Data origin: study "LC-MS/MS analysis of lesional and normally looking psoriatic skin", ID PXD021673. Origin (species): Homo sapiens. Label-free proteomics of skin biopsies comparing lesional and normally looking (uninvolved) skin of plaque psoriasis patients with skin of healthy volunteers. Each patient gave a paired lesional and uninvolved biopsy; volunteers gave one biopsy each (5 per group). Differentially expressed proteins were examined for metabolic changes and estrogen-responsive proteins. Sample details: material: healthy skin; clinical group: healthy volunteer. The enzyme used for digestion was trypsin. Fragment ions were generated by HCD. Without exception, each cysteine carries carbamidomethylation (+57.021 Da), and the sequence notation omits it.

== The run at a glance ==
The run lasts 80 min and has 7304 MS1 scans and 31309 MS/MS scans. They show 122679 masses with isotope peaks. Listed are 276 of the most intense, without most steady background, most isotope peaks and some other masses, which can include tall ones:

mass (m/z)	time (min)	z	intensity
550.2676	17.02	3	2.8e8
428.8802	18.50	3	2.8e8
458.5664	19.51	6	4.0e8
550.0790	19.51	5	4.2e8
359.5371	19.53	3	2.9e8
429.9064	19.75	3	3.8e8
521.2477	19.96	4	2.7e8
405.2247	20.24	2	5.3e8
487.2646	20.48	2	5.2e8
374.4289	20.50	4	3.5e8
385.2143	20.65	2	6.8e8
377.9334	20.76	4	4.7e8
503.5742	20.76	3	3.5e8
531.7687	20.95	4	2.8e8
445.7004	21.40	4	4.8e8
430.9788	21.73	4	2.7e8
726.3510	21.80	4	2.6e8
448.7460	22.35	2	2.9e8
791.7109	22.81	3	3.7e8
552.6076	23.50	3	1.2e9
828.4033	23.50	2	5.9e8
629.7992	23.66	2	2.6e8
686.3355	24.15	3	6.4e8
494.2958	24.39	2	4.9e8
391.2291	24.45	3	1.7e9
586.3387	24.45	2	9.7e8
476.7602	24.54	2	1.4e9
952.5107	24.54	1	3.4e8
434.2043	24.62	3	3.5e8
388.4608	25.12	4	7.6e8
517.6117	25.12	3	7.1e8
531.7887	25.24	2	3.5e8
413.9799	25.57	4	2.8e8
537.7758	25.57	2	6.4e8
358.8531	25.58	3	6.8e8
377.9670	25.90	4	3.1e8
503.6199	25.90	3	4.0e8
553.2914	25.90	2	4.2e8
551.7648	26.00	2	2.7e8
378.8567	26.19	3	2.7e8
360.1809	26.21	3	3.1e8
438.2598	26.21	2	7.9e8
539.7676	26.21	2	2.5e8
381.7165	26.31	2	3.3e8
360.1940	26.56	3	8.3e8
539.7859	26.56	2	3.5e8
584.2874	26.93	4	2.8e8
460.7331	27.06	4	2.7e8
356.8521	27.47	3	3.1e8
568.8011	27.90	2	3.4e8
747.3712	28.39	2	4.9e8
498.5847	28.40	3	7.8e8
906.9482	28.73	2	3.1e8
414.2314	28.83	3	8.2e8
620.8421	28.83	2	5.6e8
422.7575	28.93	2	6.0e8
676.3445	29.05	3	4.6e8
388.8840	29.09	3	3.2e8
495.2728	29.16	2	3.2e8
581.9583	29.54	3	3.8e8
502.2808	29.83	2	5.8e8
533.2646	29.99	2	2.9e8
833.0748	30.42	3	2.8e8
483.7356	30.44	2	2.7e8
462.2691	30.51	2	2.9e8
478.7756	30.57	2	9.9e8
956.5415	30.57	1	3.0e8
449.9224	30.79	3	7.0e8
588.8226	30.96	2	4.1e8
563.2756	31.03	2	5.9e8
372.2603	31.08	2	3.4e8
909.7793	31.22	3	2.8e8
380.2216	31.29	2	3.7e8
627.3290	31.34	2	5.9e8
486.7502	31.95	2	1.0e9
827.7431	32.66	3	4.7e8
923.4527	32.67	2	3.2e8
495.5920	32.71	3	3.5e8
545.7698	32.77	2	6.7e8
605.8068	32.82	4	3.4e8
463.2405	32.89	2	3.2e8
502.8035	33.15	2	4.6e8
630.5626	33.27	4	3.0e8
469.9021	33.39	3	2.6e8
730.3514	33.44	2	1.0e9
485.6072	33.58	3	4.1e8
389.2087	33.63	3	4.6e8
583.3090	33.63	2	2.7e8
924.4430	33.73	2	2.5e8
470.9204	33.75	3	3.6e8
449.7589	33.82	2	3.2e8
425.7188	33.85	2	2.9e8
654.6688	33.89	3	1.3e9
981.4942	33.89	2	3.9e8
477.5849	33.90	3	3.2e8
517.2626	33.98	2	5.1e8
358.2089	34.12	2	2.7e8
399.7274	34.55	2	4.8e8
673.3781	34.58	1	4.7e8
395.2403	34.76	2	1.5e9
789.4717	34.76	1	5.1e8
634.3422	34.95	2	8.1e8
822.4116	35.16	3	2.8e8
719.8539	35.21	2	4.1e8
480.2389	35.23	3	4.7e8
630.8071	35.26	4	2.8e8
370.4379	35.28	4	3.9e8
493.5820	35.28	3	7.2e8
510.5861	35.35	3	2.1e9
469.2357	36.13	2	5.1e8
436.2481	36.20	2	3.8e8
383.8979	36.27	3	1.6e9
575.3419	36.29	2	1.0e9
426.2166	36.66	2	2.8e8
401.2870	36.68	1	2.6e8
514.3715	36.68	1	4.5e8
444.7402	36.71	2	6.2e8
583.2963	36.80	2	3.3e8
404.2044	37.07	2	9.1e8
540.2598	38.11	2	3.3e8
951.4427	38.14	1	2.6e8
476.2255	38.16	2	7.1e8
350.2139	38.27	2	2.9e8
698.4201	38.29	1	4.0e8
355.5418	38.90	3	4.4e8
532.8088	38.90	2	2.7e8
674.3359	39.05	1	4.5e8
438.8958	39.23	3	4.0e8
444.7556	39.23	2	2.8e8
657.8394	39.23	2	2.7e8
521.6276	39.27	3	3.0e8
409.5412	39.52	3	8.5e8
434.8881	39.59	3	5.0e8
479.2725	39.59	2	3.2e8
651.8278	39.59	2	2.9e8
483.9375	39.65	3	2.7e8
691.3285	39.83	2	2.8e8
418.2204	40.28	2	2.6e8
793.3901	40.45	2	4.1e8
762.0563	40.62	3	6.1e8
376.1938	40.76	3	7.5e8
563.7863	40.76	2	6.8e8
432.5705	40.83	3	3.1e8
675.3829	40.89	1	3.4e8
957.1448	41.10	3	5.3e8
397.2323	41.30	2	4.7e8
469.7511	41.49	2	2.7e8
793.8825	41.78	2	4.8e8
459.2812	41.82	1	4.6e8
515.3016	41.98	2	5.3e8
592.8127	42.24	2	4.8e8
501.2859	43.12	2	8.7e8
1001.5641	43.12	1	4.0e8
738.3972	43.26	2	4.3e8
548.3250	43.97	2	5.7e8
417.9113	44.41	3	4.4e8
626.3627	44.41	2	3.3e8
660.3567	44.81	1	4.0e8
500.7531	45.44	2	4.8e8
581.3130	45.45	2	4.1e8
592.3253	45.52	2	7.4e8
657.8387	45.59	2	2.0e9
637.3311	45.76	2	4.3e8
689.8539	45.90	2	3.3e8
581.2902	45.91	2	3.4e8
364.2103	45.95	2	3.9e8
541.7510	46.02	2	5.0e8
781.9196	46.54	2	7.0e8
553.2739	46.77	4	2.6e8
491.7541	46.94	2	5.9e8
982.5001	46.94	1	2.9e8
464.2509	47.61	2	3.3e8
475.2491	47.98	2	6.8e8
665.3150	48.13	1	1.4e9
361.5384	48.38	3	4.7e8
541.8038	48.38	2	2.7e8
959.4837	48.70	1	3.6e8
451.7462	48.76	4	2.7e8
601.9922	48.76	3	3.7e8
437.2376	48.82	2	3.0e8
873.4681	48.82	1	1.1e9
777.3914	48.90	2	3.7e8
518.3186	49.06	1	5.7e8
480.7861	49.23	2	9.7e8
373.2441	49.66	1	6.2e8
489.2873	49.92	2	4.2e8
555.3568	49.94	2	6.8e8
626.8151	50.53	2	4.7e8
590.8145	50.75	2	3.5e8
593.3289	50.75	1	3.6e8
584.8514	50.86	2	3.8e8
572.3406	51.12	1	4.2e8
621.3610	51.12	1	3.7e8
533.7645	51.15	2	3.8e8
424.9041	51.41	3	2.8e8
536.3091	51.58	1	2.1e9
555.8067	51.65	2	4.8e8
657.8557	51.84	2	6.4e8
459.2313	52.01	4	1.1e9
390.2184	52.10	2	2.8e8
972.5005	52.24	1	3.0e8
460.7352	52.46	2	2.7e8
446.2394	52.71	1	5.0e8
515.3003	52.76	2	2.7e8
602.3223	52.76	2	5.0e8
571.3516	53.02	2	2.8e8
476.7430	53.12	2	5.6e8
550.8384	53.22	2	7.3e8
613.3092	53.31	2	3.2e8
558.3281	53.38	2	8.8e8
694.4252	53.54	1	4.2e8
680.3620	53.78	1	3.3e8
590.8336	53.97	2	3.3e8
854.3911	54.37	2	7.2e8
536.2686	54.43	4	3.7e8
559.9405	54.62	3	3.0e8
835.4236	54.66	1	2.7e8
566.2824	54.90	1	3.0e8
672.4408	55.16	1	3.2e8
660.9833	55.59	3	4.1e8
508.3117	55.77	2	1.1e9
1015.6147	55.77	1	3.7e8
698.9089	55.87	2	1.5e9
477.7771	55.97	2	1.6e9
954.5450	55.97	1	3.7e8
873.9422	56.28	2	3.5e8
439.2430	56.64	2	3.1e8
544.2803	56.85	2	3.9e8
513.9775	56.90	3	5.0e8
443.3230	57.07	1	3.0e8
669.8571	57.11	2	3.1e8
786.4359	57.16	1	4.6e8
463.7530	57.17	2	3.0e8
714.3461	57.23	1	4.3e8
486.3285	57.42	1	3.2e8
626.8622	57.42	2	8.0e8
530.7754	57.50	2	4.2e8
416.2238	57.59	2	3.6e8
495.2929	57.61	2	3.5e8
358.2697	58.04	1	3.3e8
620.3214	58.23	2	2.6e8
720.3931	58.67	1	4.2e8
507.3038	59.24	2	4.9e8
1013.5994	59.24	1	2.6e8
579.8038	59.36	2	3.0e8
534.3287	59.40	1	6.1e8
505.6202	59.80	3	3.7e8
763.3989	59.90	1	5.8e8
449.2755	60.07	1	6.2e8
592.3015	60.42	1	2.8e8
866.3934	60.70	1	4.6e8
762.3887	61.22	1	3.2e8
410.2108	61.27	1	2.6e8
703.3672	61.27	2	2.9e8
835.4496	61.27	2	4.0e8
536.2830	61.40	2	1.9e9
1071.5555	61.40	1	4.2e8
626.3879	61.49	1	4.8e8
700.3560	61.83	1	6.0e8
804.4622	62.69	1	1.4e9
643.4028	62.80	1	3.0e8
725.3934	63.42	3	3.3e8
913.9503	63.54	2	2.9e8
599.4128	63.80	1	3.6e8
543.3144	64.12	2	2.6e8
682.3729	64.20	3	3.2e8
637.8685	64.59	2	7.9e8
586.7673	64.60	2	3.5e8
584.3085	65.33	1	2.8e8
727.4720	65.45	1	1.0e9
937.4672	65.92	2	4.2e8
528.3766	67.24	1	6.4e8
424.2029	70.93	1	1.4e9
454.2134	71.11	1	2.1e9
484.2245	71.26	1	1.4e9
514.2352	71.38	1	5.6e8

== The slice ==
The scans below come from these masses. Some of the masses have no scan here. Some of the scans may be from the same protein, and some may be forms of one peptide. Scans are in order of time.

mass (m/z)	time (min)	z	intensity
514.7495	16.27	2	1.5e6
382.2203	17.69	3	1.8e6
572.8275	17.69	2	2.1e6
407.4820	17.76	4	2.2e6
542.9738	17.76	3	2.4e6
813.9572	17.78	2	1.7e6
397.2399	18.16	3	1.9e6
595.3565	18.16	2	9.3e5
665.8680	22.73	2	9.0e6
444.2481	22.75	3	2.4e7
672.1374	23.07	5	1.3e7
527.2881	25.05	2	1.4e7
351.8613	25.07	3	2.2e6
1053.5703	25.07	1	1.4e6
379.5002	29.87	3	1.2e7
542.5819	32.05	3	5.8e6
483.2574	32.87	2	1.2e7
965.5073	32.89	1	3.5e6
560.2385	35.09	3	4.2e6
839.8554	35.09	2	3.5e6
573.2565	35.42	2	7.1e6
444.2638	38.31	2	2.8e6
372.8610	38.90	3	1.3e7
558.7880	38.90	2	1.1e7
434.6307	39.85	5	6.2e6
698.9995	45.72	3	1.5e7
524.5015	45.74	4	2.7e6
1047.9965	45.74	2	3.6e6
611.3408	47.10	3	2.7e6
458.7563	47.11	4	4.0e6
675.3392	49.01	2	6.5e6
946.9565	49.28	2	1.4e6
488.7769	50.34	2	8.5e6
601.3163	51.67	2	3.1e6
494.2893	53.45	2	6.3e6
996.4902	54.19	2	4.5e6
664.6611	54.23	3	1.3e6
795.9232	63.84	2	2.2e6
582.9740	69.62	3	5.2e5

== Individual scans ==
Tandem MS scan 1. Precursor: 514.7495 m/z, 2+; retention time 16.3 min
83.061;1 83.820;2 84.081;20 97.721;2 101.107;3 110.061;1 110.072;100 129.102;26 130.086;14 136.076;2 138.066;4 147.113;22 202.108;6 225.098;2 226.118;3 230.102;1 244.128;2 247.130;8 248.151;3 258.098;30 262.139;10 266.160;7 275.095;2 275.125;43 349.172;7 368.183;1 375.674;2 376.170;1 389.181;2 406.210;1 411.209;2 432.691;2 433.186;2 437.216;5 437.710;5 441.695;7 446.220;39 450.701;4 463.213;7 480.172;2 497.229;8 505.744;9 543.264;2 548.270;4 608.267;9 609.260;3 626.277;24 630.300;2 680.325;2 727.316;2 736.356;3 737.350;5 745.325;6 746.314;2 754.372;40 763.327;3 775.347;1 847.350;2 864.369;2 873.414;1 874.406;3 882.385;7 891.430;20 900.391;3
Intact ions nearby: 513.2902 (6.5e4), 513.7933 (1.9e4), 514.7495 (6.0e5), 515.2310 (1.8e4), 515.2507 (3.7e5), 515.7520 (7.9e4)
Likeliest peptide: HHKYNSDK
How sure: 99%
Peaks accounted for:
110.072: immonium H
275.125: b2
754.372: y6
446.220: y7^2+
129.102: y1-H2O
626.277: y5
147.113: y1
84.081: immonium K-NH3
891.430: y7
130.086: y1-NH3
262.139: y2
505.744: p-H2O^2+
608.267: y5-H2O
247.130: a2
266.160: int. HK
463.213: y4
882.385: b7
441.695: b7^2+
349.172: y3
437.216: y7-H2O^2+
737.350: y6-NH3
437.710: y7-NH3^2+
548.270: b4-H2O
736.356: y6-H2O
101.107: immonium K
874.406: y7-NH3
543.264: int. HKYN
432.691: b7-H2O^2+
864.369: b7-H2O
433.186: b7-NH3^2+
480.172: int. YNSD
680.325: b5
244.128: y2-H2O
136.076: immonium Y
873.414: y7-H2O
406.210: int. KYN

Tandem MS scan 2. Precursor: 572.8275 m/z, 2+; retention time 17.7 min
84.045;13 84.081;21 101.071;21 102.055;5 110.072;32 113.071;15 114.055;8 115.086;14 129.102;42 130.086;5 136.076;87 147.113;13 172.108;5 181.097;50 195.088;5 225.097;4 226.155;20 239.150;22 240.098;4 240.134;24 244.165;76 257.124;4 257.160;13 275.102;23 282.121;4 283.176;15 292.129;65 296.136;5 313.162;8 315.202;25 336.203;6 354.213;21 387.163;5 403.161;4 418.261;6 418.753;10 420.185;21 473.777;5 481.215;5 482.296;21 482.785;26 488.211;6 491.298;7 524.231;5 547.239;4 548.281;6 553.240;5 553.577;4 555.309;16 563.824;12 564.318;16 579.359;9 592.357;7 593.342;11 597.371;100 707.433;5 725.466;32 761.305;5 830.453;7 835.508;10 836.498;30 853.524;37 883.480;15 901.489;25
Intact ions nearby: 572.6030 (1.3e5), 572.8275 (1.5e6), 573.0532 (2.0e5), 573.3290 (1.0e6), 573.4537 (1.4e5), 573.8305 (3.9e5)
Likeliest peptide: YQQKPGKAPK
How sure: 99%
Peaks accounted for:
597.371: y6
136.076: immonium Y
244.165: y2
292.129: b2
129.102: y1-H2O
853.524: y8
725.466: y7
836.498: y8-NH3
482.785: y9-NH3^2+
901.489: b8
315.202: y3
275.102: b2-NH3
354.213: int. QKP
420.185: b3
84.081: immonium K-NH3
101.071: immonium Q
226.155: y2-H2O
564.318: p-NH3^2+
283.176: int. KPG
883.480: b8-H2O
84.045: immonium Q-NH3
147.113: y1
257.160: int. QK
563.824: p-H2O^2+
418.753: y8-NH3^2+
491.298: y9^2+
830.453: b7
548.281: b4
130.086: y1-NH3
257.124: int. QQ
403.161: b3-NH3

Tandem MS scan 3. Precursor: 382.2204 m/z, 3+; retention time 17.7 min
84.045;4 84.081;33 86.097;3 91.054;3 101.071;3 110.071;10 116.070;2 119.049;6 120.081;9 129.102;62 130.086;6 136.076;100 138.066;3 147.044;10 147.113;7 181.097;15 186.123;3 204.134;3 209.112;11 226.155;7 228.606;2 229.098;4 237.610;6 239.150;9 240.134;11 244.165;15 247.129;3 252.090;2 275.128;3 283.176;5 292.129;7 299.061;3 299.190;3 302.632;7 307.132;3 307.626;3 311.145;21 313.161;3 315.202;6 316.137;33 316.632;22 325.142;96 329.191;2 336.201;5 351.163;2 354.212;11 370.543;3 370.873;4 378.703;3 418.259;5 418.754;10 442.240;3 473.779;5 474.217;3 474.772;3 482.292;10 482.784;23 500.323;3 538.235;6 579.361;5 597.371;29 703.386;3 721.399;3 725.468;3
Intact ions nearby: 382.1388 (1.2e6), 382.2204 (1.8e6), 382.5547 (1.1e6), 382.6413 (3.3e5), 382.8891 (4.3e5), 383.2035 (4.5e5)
The same neutral mass as scan 2, at another charge and at about the same time. Shared peaks include scan 2's b2, y1, y2, y3, y6 and y7.
Likeliest peptide: YQQKPGKAPK
How sure: 99%
Peaks accounted for:
136.076: immonium Y
129.102: y1-H2O
84.081: immonium K-NH3
597.371: y6
482.784: y9-NH3^2+
244.165: y2
354.212: int. QKP
418.754: y8-NH3^2+
147.113: y1
226.155: y2-H2O
292.129: b2
130.086: y1-NH3
315.202: y3
283.176: int. KPG
84.045: immonium Q-NH3
500.323: y5
299.190: y6^2+
101.071: immonium Q
442.240: b8-H2O^2+
725.468: y7

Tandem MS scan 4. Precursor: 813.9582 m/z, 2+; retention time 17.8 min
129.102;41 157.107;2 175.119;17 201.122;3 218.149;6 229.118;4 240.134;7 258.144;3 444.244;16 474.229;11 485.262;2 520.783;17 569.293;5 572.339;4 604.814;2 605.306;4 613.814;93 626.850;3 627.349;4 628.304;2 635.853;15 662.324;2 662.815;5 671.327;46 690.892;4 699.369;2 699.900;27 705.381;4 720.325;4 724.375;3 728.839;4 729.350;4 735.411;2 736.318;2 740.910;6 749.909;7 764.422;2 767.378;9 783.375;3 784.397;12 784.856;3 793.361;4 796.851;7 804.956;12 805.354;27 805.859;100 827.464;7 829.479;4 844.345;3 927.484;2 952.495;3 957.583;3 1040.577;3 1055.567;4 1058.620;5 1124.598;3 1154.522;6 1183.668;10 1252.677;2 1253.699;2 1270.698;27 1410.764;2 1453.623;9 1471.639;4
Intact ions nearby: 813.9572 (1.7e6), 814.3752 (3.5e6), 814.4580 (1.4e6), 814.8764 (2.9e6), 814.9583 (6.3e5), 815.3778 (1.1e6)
Likeliest peptide: VEKPDTKEKKPEAK
How sure: 99%
Peaks accounted for:
129.102: y1-H2O
1270.698: y11
699.900: y12^2+
444.244: y4
635.853: y11^2+
804.956: p-H2O^2+
1183.668: b10
740.910: b13^2+
218.149: y2
1058.620: y9
569.293: b5
705.381: b12^2+
690.892: y12-H2O^2+
229.118: b2
1055.567: b9
572.339: y5
627.349: y11-H2O^2+ isotope
829.479: y7
626.850: y11-H2O^2+
201.122: a2
927.484: b8
1252.677: y11-H2O
699.369: int. PDTKEK
764.422: y13^2+

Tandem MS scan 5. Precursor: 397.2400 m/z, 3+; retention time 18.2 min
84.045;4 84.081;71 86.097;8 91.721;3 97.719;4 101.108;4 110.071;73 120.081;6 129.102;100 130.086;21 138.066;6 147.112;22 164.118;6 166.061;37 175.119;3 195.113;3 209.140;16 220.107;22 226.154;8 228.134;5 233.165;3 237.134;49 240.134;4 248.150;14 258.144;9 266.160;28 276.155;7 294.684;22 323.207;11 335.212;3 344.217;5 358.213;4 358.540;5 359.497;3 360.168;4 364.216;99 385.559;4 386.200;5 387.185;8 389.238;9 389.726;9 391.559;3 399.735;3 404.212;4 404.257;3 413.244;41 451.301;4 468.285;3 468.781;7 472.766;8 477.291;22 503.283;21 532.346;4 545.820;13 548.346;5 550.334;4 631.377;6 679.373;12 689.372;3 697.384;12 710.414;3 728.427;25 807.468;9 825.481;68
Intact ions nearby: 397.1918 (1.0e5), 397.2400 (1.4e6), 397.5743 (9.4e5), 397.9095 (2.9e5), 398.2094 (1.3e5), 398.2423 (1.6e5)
Likeliest peptide: VHKPPKVQEK
How sure: 99%
Peaks accounted for:
129.102: y1-H2O
364.216: y9^3+
110.071: immonium H
84.081: immonium K-NH3
825.481: y7
237.134: b2
413.244: y7^2+
266.160: int. HK
728.427: y6
147.112: y1
477.291: y8^2+
503.283: y4
130.086: y1-NH3
209.140: a2
545.820: y9^2+
679.373: int. PPKVQE
323.207: int. KPP
258.144: y2-H2O
807.468: y7-H2O
226.154: int. KP
387.185: y3-NH3
276.155: y2
468.781: y8-NH3^2+
631.377: y5
386.200: y3-H2O
344.217: b6^2+
228.134: int. VQ
451.301: int. KPPK
84.045: immonium E-H2O
101.108: immonium K
404.212: y3
550.334: int. PPKVQ
710.414: y6-H2O
335.212: b6-H2O^2+
468.285: y8-H2O^2+
391.559: p-NH3^3+
195.113: int. PP

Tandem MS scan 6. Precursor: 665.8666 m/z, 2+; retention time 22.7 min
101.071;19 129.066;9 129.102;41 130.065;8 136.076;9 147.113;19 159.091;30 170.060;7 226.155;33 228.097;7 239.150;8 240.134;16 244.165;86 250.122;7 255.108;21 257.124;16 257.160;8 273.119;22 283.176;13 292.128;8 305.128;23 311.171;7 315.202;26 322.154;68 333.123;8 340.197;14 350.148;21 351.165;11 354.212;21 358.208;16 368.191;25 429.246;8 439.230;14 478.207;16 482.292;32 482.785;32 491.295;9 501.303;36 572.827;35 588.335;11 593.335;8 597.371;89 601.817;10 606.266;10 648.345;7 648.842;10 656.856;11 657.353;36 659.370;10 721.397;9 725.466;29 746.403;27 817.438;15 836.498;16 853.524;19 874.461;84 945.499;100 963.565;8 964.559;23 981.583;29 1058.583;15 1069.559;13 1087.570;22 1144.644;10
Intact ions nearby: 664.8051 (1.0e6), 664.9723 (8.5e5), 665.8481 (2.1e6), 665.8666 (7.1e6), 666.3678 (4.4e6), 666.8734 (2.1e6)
Relative to scan 2, this peptide measures about 186.08 Da heavier. Shared peaks include scan 2's y1, y2, y3, y6, y7, y8 and y9^2+. Moved by the same mass: scan 2's b2 to 478.207 (b3 here), b3 to 606.266 (b4 here), b8 to 1087.570 (b9 here).
Likeliest peptide: WYQQKPGKAPK
How sure: 99%
Peaks accounted for:
597.371: y6
244.165: y2
322.154: a2
129.102: y1-H2O
657.353: p-NH3^2+
572.827: y10^2+
226.155: y2-H2O
482.785: y9-NH3^2+
159.091: immonium W
725.466: y7
981.583: y9
315.202: y3
964.559: y9-NH3
1087.570: b9
350.148: b2
354.212: int. QKP
101.071: immonium Q
853.524: y8
147.113: y1
836.498: y8-NH3
478.207: b3
257.124: int. QQ
1069.559: b9-H2O
283.176: int. KPG
656.856: p-H2O^2+
606.266: b4
1144.644: y10
491.295: y9^2+
136.076: immonium Y
292.128: int. YQ
257.160: int. QK

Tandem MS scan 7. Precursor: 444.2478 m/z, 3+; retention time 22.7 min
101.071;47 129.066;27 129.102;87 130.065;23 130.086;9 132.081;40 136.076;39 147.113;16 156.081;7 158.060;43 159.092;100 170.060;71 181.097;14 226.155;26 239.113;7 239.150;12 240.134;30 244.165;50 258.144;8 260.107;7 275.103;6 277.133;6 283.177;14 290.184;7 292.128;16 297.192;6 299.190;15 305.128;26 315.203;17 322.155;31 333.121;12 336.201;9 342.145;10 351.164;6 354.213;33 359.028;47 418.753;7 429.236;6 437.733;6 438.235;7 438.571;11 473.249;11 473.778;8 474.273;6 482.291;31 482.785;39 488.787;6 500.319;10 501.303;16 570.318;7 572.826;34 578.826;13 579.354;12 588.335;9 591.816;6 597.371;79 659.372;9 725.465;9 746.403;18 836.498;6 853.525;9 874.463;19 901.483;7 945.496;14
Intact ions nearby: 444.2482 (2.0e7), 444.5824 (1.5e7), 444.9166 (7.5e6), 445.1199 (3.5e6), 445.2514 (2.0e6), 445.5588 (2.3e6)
Same neutral mass as scan 6, in a different charge state and at about the same time. The peaks in common include scan 6's y1, y2, y3, y6, y7, y8 and y10^2+.
Likeliest peptide: WYQQKPGKAPK
How sure: 99%
Peaks accounted for:
159.092: immonium W
129.102: y1-H2O
597.371: y6
244.165: y2
101.071: immonium Q
136.076: immonium Y
482.785: y9-NH3^2+
572.826: y10^2+
354.213: int. QKP
322.155: a2
226.155: y2-H2O
315.203: y3
147.113: y1
299.190: y6^2+
283.177: int. KPG
438.571: p-NH3^3+
500.319: y5
725.465: y7
853.525: y8
130.086: y1-NH3
418.753: y8-NH3^2+
297.192: y3-H2O
836.498: y8-NH3

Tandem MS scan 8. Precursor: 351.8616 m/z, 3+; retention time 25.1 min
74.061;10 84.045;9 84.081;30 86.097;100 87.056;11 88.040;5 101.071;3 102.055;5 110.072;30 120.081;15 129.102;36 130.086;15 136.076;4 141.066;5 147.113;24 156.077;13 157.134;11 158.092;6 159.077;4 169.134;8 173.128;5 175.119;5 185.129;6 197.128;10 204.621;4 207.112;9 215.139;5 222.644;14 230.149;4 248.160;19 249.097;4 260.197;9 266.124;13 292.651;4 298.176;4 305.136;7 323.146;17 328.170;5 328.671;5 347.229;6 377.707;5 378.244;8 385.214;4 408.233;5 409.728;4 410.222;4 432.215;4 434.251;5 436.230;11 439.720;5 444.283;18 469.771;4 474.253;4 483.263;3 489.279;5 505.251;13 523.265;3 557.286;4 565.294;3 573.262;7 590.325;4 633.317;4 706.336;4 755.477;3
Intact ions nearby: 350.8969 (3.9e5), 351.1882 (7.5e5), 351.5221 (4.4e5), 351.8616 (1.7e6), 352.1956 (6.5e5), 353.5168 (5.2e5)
Likeliest peptide: HQGLSSPVTK
How sure: 99%
Peaks accounted for:
86.097: immonium L/I
129.102: y1-H2O
110.072: immonium H
84.081: immonium K-NH3
147.113: y1
248.160: y2
444.283: y4
323.146: b3
130.086: y1-NH3
222.644: y4^2+
505.251: b5-H2O
266.124: b2
436.230: b4
197.128: int. PV
74.061: y1^2+
84.045: immonium Q-NH3
169.134: int. PV-CO
305.136: b3-H2O
347.229: y3
408.233: a4
230.149: y2-H2O
298.176: int. PVT
249.097: b2-NH3
101.071: immonium Q
523.265: b5

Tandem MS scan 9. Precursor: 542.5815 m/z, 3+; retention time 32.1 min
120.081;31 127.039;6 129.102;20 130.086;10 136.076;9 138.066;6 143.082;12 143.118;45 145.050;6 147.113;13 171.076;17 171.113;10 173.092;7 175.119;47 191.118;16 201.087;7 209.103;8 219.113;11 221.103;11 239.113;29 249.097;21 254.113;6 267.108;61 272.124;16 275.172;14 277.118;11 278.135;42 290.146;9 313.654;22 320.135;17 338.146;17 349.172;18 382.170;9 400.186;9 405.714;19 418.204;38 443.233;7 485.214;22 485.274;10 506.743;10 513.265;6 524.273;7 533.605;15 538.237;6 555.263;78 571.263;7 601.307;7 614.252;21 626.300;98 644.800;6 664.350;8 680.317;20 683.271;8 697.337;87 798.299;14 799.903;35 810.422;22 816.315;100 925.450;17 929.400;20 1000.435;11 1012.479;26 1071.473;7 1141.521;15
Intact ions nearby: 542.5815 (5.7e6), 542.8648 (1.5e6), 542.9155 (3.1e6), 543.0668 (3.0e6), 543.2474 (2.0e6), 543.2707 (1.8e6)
Likeliest peptide: HEAFESDLAAHQDR
How sure: 99%
Peaks accounted for:
816.315: b7
626.300: y5
697.337: y6
555.263: y4
267.108: b2
175.119: y1
278.135: y4^2+
418.204: y3
120.081: immonium F
239.113: a2
1012.479: y9
485.214: b4
810.422: y7
313.654: y5^2+
614.252: b5
249.097: b2-H2O
680.317: y12^2+
929.400: b8
405.714: y7^2+
349.172: y6^2+
925.450: y8
320.135: b3-H2O
338.146: b3
191.118: int. AF-CO
1141.521: y10
798.299: b7-H2O
143.082: int. AA
1000.435: b9
277.118: int. FE
219.113: int. AF
506.743: y9^2+
290.146: y2
683.271: b6-H2O
209.103: int. AH
1071.473: b10
201.087: int. EA
571.263: y10^2+
173.092: int. EA-CO
644.800: y11^2+
538.237: y4-NH3

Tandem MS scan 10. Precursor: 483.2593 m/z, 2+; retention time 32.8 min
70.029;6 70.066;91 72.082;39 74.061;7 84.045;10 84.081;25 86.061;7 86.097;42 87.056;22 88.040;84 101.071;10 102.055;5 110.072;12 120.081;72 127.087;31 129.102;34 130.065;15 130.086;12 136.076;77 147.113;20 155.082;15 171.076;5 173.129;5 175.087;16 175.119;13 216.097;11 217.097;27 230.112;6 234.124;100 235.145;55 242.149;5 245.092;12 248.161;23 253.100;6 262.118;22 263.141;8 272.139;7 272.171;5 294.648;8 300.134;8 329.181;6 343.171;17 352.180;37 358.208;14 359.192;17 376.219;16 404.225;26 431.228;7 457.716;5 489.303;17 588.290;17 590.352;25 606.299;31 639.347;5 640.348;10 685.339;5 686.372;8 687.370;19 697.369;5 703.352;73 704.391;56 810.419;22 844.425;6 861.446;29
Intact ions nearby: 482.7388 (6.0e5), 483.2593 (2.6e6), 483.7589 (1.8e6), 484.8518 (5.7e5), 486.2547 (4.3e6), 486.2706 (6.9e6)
Likeliest peptide: NFNTLQTK
How sure: 90%
Peaks accounted for:
234.124: a2
120.081: immonium F
704.391: y6
86.097: immonium L/I
129.102: y1-H2O
84.081: immonium K-NH3
590.352: y5
248.161: y2
87.056: a1
262.118: b2
147.113: y1
687.370: y6-NH3
359.192: y3-NH3
489.303: y4
376.219: y3
358.208: y3-H2O
245.092: b2-NH3
130.086: y1-NH3
101.071: immonium Q
84.045: immonium Q-NH3
74.061: immonium T
329.181: int. NTL

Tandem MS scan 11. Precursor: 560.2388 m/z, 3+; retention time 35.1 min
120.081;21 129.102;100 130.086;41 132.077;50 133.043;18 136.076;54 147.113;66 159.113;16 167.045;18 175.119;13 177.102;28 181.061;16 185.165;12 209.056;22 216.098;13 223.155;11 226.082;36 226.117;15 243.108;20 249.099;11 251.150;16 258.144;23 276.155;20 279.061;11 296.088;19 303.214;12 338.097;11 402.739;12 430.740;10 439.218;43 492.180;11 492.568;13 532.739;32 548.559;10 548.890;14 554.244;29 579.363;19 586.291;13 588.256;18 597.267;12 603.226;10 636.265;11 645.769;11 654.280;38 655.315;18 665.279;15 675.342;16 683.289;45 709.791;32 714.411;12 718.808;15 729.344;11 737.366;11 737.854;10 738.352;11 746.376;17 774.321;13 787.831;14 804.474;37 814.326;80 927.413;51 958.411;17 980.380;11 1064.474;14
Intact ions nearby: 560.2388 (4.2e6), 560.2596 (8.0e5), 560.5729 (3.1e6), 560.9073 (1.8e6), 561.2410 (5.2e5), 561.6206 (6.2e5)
Likeliest peptide: NQENEHLMEDYEK
How sure: 99%
Peaks accounted for:
129.102: y1-H2O
814.326: y6
147.113: y1
136.076: immonium Y
927.413: y7
683.289: y5
439.218: y3
130.086: y1-NH3
654.280: y10^2+
226.082: b2-NH3
532.739: y8^2+
709.791: y11-H2O^2+
554.244: y4
258.144: y2-H2O
276.155: y2
243.108: b2
588.256: y9-H2O^2+
251.150: int. HL
665.279: y5-H2O
718.808: y11^2+
1064.474: y8
774.321: y12-NH3^2+
597.267: y9^2+
645.769: y10-NH3^2+
223.155: int. HL-CO

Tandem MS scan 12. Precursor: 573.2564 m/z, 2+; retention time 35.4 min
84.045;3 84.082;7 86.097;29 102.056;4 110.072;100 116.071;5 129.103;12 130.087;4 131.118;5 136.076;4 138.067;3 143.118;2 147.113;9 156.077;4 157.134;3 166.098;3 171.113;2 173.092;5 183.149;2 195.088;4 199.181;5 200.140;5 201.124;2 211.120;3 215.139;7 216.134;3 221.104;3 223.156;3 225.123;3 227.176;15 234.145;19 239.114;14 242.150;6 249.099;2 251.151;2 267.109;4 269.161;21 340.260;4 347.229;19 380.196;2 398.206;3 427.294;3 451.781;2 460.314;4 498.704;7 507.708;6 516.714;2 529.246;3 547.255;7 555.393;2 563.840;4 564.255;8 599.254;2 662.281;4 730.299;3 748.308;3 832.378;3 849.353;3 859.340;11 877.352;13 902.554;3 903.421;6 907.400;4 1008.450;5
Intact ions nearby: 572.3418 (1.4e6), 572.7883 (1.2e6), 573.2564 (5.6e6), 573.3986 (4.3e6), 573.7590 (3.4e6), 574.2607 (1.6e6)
Likeliest peptide: HTNYTMEHI
How sure: 99%
Peaks accounted for:
110.072: immonium H
86.097: immonium L/I
269.161: y2
239.114: b2
877.352: b7
859.340: b7-H2O
564.255: p-H2O^2+
498.704: b8-H2O^2+
507.708: b8^2+
1008.450: y8
267.109: int. EH
102.056: immonium E
907.400: y7
136.076: immonium Y
398.206: y3
730.299: b6-H2O
211.120: a2
849.353: a7
748.308: b6
221.104: b2-H2O
84.045: immonium E-H2O
529.246: y4
251.151: y2-H2O
249.099: int. EH-H2O
599.254: b5-H2O
380.196: y3-H2O

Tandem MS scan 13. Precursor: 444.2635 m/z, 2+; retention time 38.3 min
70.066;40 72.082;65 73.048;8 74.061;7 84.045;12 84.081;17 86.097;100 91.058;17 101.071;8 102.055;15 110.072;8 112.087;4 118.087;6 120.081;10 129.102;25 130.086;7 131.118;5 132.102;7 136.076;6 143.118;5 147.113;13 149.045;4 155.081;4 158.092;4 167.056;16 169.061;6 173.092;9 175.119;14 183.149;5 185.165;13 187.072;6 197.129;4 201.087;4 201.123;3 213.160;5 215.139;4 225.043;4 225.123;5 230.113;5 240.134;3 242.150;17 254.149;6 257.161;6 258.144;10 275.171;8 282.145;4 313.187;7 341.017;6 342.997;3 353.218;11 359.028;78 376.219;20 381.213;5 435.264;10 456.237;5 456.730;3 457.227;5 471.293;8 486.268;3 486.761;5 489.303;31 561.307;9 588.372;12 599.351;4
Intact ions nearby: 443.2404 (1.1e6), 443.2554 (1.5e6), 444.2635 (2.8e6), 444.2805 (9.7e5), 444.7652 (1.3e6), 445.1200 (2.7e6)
Likeliest peptide: EGLVLTQK
How sure: 99%
Peaks accounted for:
86.097: immonium L/I
72.082: immonium V
489.303: y4
129.102: y1-H2O
376.219: y3
84.081: immonium K-NH3
102.055: a1
185.165: int. LV-CO
147.113: y1
84.045: immonium E-H2O
588.372: y5
258.144: y2-NH3
101.071: immonium Q
275.171: y2
471.293: y4-H2O
130.086: y1-NH3
74.061: immonium T
169.061: b2-H2O
187.072: b2
257.161: y2-H2O
213.160: int. LV
230.113: int. TQ
381.213: b4-H2O
215.139: int. LT
282.145: b3-H2O
197.129: int. LT-H2O

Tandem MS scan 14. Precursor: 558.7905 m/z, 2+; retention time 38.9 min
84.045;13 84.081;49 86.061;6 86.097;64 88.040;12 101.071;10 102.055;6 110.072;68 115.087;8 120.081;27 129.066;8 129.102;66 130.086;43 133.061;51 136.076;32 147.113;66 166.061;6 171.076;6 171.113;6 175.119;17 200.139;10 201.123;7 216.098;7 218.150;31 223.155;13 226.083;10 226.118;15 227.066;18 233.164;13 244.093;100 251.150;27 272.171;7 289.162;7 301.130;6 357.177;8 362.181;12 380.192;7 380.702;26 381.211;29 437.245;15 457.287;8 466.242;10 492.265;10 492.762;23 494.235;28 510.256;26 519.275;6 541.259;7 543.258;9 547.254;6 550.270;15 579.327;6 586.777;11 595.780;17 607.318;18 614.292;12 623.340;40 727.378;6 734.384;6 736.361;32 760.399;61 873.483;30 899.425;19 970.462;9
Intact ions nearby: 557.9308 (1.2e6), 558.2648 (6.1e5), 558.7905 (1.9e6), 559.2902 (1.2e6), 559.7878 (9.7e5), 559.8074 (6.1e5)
Likeliest peptide: DQLHLEYAK
How sure: 99%
Peaks accounted for:
244.093: b2
110.072: immonium H
129.102: y1-H2O
147.113: y1
86.097: immonium L/I
760.399: y6
84.081: immonium K-NH3
130.086: y1-NH3
623.340: y5
136.076: immonium Y
736.361: b6
218.150: y2
873.483: y7
381.211: y3
494.235: b4
251.150: int. LH
380.702: y6^2+
510.256: y4
492.762: y8-NH3^2+
899.425: b7
227.066: b2-NH3
607.318: b5
437.245: y7^2+
550.270: p-NH3^2+
84.045: immonium E-H2O
223.155: int. LH-CO
88.040: a1
362.181: int. HLE-H2O
466.242: a4
226.083: b2-H2O
492.265: y8-H2O^2+
101.071: immonium Q
200.139: y2-H2O
970.462: b8
543.258: int. HLEY
357.177: b3
380.192: int. HLE
216.098: a2
201.123: y2-NH3
102.055: immonium E
579.327: a5

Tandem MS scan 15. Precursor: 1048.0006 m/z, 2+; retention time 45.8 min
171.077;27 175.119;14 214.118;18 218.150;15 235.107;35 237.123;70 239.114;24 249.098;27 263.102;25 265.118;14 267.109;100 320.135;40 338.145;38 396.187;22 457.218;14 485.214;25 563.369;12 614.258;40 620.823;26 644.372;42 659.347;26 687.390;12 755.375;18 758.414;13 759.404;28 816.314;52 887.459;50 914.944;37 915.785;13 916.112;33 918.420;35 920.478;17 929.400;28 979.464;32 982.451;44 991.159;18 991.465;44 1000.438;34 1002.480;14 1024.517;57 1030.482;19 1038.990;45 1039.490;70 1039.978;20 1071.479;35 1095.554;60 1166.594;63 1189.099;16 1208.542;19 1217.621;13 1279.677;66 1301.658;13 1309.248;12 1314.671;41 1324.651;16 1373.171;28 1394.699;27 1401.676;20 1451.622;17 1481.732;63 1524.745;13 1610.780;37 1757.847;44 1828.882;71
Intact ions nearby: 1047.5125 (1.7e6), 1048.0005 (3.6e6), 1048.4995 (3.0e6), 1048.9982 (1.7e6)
Compared with scan 9, this peptide measures about 469.26 Da heavier. Recurring here: scan 9's b2, b3, b4, b5, b7, b8, b9 and b10. Shifted by that mass: scan 9's y1 to 644.372 (y5 here), y2 to 759.404 (y6 here), y3 to 887.459 (y7 here), y4 to 1024.517 (y8 here), y5 to 1095.554 (y9 here).
Likeliest peptide: HEAFESDLAAHQDRVEQI
How sure: 99%
Peaks accounted for:
267.109: b2
1828.882: y16
1039.490: p-NH3^2+
1279.677: y11
1166.594: y10
1481.732: y13
1095.554: y9
1024.517: y8
816.314: b7
887.459: y7
1038.990: p-H2O^2+
1757.847: y15
982.451: b17^2+
644.372: y5
320.135: b3-H2O
614.258: b5
338.145: b3
914.944: y16^2+
1610.780: y14
918.420: b16^2+
1071.479: b10
1000.438: b9
979.464: y17^2+
759.404: y6
929.400: b8
1394.699: y12
249.098: b2-H2O
485.214: b4
239.114: a2
1208.542: b11
1451.622: b13
457.218: a4

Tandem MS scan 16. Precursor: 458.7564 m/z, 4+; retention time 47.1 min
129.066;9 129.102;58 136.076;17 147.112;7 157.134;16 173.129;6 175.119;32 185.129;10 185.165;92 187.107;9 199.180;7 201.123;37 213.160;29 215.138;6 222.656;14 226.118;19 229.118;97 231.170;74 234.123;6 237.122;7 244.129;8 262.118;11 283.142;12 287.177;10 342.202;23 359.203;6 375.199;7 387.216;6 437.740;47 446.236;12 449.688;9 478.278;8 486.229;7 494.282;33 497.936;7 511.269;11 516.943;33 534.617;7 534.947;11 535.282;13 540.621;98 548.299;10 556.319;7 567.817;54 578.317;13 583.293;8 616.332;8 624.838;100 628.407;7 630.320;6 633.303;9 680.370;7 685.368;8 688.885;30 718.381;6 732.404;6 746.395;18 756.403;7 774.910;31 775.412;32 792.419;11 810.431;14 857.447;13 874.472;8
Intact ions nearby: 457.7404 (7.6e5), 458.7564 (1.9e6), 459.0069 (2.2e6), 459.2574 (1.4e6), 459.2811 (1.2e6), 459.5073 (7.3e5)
Likeliest peptide: VLAGDKNFITAEELRR
How sure: 99%
Peaks accounted for:
624.838: y10^2+
540.621: y14^3+
185.165: a2
567.817: y9^2+
437.740: y7^2+
516.943: y13^3+
494.282: y8^2+
175.119: y1
775.412: y13^2+ isotope
774.910: y13^2+
688.885: y11^2+
213.160: b2
746.395: y12^2+
157.134: int. LA-CO
810.431: y14^2+
222.656: y3^2+
857.447: y7-NH3
578.317: y15^3+
262.118: int. NF
185.129: int. LA
287.177: y4^2+
129.066: int. AG
874.472: y7
244.129: int. DK
685.368: y5-NH3
680.370: b7-H2O
497.936: y12^3+
556.319: y4-NH3
756.403: y6-NH3
387.216: y6^2+
234.123: int. NF-CO
215.138: int. IT

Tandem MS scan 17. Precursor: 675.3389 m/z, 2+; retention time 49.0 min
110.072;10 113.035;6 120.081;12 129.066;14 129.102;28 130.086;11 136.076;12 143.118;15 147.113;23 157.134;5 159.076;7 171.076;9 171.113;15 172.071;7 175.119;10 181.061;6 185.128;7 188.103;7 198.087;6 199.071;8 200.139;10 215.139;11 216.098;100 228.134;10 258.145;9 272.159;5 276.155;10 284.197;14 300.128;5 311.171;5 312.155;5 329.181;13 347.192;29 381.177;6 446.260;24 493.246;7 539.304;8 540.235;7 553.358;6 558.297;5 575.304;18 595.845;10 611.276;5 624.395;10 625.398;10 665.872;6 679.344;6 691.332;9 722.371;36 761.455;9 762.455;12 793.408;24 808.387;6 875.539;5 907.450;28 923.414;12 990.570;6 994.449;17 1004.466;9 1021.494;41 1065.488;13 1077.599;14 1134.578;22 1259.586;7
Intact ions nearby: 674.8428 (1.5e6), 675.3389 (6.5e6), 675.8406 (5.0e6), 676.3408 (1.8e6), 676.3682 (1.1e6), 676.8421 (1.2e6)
Likeliest peptide: TNLNNAFEVAEK
How sure: 99%
Peaks accounted for:
216.098: b2
1021.494: y9
722.371: y6
347.192: y3
129.102: y1-H2O
907.450: y8
446.260: y4
793.408: y7
147.113: y1
1134.578: y10
575.304: y5
171.113: int. VA
143.118: int. VA-CO
329.181: b3
120.081: immonium F
130.086: y1-NH3
200.139: int. NL-CO
276.155: y2
228.134: int. NL
1004.466: y9-NH3
258.145: y2-H2O
199.071: b2-NH3
188.103: a2
540.235: b5-NH3
198.087: b2-H2O
311.171: b3-H2O
300.128: int. NNA
312.155: b3-NH3
611.276: b6-NH3

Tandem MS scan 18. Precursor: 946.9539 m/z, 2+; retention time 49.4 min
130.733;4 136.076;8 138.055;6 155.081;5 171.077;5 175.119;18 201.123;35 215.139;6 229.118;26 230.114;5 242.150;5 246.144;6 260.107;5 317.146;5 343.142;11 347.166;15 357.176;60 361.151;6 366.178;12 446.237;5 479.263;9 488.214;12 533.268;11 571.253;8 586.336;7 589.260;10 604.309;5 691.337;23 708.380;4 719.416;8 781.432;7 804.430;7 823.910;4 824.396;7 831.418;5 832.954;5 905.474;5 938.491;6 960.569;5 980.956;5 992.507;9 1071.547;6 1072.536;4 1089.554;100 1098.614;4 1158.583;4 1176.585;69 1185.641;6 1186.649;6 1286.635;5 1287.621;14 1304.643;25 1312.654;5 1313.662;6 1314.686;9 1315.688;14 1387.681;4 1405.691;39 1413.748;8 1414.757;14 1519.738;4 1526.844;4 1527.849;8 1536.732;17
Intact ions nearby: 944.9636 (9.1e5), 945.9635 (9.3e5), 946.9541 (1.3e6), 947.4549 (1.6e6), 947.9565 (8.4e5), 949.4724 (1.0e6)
Likeliest peptide: DIQMTQSPSTLSASVGDR
How sure: 99%
Peaks accounted for:
1089.554: y11
1176.585: y12
357.176: b3
1405.691: y14
201.123: a2
229.118: b2
1304.643: y13
691.337: y7
175.119: y1
1536.732: y15
347.166: y3
1287.621: y13-NH3
488.214: b4
533.268: y5
343.142: int. QMT-H2O
589.260: b5
992.507: y10
571.253: b5-H2O
215.139: int. TL
1071.547: y11-H2O
361.151: int. QMT
604.309: y6
905.474: y9
260.107: int. QM
230.114: int. TQ
1286.635: y13-H2O
242.150: int. IQ
317.146: int. TQS
446.237: y4
1072.536: y11-NH3
1387.681: y14-H2O
1158.583: y12-H2O

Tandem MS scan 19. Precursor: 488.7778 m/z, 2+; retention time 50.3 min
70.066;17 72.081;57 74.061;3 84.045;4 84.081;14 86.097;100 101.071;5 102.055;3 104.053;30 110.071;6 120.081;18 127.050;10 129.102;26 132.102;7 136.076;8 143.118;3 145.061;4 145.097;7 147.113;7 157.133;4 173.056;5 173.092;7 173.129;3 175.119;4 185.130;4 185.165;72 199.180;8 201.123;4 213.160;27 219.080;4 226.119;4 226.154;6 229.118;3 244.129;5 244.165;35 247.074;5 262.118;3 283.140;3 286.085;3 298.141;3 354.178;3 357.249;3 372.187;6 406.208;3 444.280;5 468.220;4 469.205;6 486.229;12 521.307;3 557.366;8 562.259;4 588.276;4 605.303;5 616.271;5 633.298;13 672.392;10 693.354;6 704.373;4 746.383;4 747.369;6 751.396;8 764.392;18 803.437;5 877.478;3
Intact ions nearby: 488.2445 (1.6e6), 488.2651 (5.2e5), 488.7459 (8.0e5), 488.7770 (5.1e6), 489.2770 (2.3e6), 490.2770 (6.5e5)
Likeliest peptide: VLAGDKNFI
How sure: 75%
Peaks accounted for:
86.097: immonium L/I
185.165: a2
72.081: immonium V
213.160: b2
764.392: y7
120.081: immonium F
84.081: immonium K-NH3
132.102: y1
372.187: int. AGDK
747.369: y7-NH3
693.354: y6
173.056: int. GD
244.129: int. DK
145.061: int. GD-CO
746.383: y7-H2O
185.130: int. LA
157.133: int. LA-CO
262.118: int. NF
521.307: y4
877.478: y8

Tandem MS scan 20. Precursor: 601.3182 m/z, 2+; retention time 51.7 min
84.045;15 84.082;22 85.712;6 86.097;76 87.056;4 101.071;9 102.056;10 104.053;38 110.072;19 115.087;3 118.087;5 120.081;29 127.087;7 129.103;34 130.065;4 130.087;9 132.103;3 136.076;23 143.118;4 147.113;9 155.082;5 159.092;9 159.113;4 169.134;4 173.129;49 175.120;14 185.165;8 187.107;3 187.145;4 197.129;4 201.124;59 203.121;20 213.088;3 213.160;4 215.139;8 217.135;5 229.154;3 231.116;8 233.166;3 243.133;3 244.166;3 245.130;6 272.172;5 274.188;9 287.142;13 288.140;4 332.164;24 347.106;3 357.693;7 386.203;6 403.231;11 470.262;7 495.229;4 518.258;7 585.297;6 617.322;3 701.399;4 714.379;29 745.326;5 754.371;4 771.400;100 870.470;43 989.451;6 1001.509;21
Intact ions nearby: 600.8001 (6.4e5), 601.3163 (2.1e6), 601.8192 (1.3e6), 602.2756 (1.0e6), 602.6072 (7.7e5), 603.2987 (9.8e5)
Likeliest peptide: SLMVGPVDEVR
How sure: 99%
Peaks accounted for:
771.400: y7
86.097: immonium L/I
201.124: b2
173.129: a2
870.470: y8
104.053: immonium M
714.379: y6
332.164: b3
1001.509: y9
203.121: int. MV-CO
84.045: immonium E-H2O
175.120: y1
403.231: y3
102.056: immonium E
274.188: y2
231.116: int. MV
357.693: y6^2+
127.087: int. GP-CO
518.258: y4
245.130: int. LM
386.203: y7^2+
155.082: int. GP
217.135: int. LM-CO
197.129: int. PV
169.134: int. PV-CO
288.140: int. MVG
754.371: y7-NH3
617.322: y5

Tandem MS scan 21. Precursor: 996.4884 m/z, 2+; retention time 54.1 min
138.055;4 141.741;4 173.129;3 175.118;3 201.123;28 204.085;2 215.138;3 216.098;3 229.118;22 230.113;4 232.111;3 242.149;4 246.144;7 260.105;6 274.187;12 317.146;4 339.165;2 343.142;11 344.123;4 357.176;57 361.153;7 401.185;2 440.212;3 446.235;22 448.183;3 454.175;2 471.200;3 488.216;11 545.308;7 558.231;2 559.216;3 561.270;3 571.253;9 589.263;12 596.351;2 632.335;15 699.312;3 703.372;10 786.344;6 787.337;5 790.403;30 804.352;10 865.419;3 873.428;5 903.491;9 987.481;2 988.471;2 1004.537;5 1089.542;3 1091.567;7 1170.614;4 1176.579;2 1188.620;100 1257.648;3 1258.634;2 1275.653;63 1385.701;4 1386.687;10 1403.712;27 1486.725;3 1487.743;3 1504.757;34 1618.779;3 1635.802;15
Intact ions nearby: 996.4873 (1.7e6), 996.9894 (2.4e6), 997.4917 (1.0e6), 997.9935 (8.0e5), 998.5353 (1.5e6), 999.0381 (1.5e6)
Relative to scan 18, the neutral mass is about 99.07 Da heavier. The peaks in common include scan 18's b2, b3, b4 and b5. Moved by the same mass: that scan's y1 to 274.187 (y2 here), y3 to 446.235 (y4 here), y4 to 545.308 (y5 here), y5 to 632.335 (y6 here), y6 to 703.372 (y7 here).
Likeliest peptide: DIQMTQSPSTLSASVGDRV
How sure: 99%
Peaks accounted for:
1188.620: y12
1275.653: y13
357.176: b3
1504.757: y15
790.403: y8
201.123: a2
1403.712: y14
229.118: b2
446.235: y4
632.335: y6
1635.802: y16
274.187: y2
589.263: b5
488.216: b4
343.142: int. QMT-H2O
804.352: b7
703.372: y7
1386.687: y14-NH3
571.253: b5-H2O
903.491: y9
1091.567: y11
361.153: int. QMT
545.308: y5
260.105: int. QM
786.344: b7-H2O
1004.537: y10
873.428: y17-H2O^2+
230.113: int. TQ
242.149: int. IQ
1170.614: y12-H2O
1385.701: y14-H2O
317.146: int. TQS
1257.648: y13-H2O
1487.743: y15-NH3
699.312: b6-H2O
1618.779: y16-NH3
448.183: int. MTQS
216.098: int. QS
232.111: int. QM-CO
215.138: int. TL
561.270: a5
1258.634: y13-NH3
339.165: b3-H2O
987.481: p-H2O^2+

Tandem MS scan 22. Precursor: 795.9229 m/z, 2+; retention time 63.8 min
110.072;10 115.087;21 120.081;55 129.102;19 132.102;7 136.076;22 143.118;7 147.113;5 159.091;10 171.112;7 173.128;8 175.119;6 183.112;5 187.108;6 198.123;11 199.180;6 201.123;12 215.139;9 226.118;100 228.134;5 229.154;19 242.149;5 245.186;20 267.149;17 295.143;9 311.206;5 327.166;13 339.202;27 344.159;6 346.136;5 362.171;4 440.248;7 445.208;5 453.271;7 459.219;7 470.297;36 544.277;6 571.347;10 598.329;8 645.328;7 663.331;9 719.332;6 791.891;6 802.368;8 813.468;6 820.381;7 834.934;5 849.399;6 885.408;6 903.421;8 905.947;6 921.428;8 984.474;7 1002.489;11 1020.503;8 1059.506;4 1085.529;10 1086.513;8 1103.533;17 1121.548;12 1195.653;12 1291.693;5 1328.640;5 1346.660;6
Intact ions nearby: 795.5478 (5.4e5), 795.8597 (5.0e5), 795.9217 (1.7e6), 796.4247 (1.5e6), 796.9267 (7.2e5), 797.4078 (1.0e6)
Likeliest peptide: LSGSNPYTTVTPQII
How sure: 99%
Peaks accounted for:
470.297: y4
339.202: int. PQI
136.076: immonium Y
245.186: y2
1103.533: b11-H2O
327.166: b4-H2O
1121.548: b11
201.123: b2
1002.489: b10-H2O
571.347: y5
663.331: int. PYTTVT
1020.503: b10
802.368: b8-H2O
903.421: b9-H2O
921.428: b9
173.128: a2
440.248: int. TPQI
132.102: y1
459.219: b5
453.271: y4-NH3
820.381: b8
344.159: int. PYT-H2O
1346.660: b13
719.332: b7
346.136: int. SGSN
183.112: b2-H2O
1328.640: b13-H2O
362.171: int. PYT

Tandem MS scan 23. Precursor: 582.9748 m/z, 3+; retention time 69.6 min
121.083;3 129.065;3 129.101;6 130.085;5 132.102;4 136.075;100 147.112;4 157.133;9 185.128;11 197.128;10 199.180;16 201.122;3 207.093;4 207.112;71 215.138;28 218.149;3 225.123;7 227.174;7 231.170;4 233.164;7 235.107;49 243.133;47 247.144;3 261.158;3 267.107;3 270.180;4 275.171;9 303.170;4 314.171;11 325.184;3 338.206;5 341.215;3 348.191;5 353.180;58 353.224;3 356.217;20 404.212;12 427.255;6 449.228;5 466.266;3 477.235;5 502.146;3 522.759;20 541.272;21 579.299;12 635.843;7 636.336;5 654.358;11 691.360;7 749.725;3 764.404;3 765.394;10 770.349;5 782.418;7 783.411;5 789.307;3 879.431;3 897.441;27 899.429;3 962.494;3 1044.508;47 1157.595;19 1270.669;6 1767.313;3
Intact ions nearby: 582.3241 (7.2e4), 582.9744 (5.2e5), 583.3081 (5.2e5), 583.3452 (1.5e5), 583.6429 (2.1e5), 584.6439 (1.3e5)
Likeliest peptide: YALELLFDQLHEGAK
How sure: 99%
Peaks accounted for:
136.075: immonium Y
207.112: a2
235.107: b2
1044.508: y9
243.133: int. LE
215.138: int. LE-CO
897.441: y8
541.272: y5
522.759: y9^2+
356.217: int. LEL
1157.595: y10
199.180: int. LL-CO
579.299: y10^2+
404.212: y4
314.171: int. ALE
654.358: y6
185.128: int. AL
765.394: b13^2+
157.133: int. AL-CO
275.171: y3
233.164: int. LF-CO
691.360: y12-H2O^2+
227.174: int. LL
225.123: int. LE-H2O
782.418: y7
635.843: y11^2+
129.101: y1-H2O
427.255: int. ALEL
1270.669: y11
338.206: int. LEL-H2O
477.235: b4
130.085: y1-NH3
449.228: y8^2+
783.411: y14-H2O^2+
348.191: b3
147.112: y1
261.158: int. LF
879.431: y8-H2O
764.404: y7-H2O
267.107: int. HE
201.122: y2-NH3
129.065: int. GA
218.149: y2

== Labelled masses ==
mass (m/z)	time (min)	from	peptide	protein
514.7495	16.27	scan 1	HHKYNSDK	CTSD
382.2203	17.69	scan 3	YQQKPGKAPK	Immunoglobulin kappa light chain (P0DOX7) (or a close relative)
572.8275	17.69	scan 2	YQQKPGKAPK	Immunoglobulin kappa light chain (P0DOX7) (or a close relative)
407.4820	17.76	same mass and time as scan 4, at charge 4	VEKPDTKEKKPEAK	RPL6
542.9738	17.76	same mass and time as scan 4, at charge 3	VEKPDTKEKKPEAK	RPL6
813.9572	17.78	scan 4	VEKPDTKEKKPEAK	RPL6
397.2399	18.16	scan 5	VHKPPKVQEK	ACTN4
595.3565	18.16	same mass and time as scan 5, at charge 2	VHKPPKVQEK	ACTN4
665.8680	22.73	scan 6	WYQQKPGKAPK	Immunoglobulin kappa light chain (P0DOX7) (or a close relative)
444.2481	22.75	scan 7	WYQQKPGKAPK	Immunoglobulin kappa light chain (P0DOX7) (or a close relative)
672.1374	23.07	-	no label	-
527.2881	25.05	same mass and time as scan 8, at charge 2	HQGLSSPVTK	Immunoglobulin kappa light chain (P0DOX7) (or a close relative)
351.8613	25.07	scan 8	HQGLSSPVTK	Immunoglobulin kappa light chain (P0DOX7) (or a close relative)
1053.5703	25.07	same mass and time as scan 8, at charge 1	HQGLSSPVTK	Immunoglobulin kappa light chain (P0DOX7) (or a close relative)
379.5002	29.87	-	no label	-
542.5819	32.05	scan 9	HEAFESDLAAHQDR	ACTN4 (or a close relative)
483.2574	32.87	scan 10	NFNTLQTK	ACTN4 (or a close relative)
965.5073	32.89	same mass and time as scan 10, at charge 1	NFNTLQTK	ACTN4 (or a close relative)
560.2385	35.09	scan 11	NQENEHLMEDYEK	ACTN4
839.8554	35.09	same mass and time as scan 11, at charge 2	NQENEHLMEDYEK	ACTN4
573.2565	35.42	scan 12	HTNYTMEHI	ACTN4 (or a close relative)
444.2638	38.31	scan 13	EGLVLTQK	CCT4
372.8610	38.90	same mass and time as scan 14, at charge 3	DQLHLEYAK	ACTN4
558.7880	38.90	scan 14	DQLHLEYAK	ACTN4
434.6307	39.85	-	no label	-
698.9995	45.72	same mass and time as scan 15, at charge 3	HEAFESDLAAHQDRVEQI	ACTN4 (or a close relative)
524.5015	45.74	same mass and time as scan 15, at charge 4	HEAFESDLAAHQDRVEQI	ACTN4 (or a close relative)
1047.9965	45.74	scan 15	HEAFESDLAAHQDRVEQI	ACTN4 (or a close relative)
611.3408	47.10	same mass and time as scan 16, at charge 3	VLAGDKNFITAEELRR	ACTN4
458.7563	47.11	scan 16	VLAGDKNFITAEELRR	ACTN4
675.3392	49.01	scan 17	TNLNNAFEVAEK	ACTN4
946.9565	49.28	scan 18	DIQMTQSPSTLSASVGDR	Immunoglobulin kappa light chain (P0DOX7) (or a close relative)
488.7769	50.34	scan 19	VLAGDKNFI (uncertain)	ACTN4, if the peptide is right
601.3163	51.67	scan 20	SLMVGPVDEVR	CTSD
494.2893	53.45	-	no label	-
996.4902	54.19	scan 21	DIQMTQSPSTLSASVGDRV	Immunoglobulin kappa light chain (P0DOX7) (or a close relative)
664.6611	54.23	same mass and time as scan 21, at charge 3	DIQMTQSPSTLSASVGDRV	Immunoglobulin kappa light chain (P0DOX7) (or a close relative)
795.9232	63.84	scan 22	LSGSNPYTTVTPQII	ACTN4
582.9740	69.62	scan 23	YALELLFDQLHEGAK	PCMT1

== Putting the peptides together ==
- Scans 1 and 20: 2 peptides of Cathepsin D (CTSD, P07339). These scans cover residues 120-127 and 299-309 of its 412 residues.
- Scans 2, 3, 6, 7, 8, 18 and 21: 5 peptides of Immunoglobulin kappa light chain (P0DOX7). These scans cover residues 1-19, 35-45 and 198-207 of its 214 residues. Each could also come from a close relative.
- Scans 5, 9, 10, 11, 12, 14, 15, 16, 17 and 22: 10 peptides of Alpha-actinin-4 (ACTN4, O43707). These scans cover residues 222-233, 288-300, 341-350, 356-363, 456-473, 527-535, 605-619, 724-732 and 854-869 of its 911 residues. 4 of the peptides could also come from a close relative. Scan 19 may belong here too.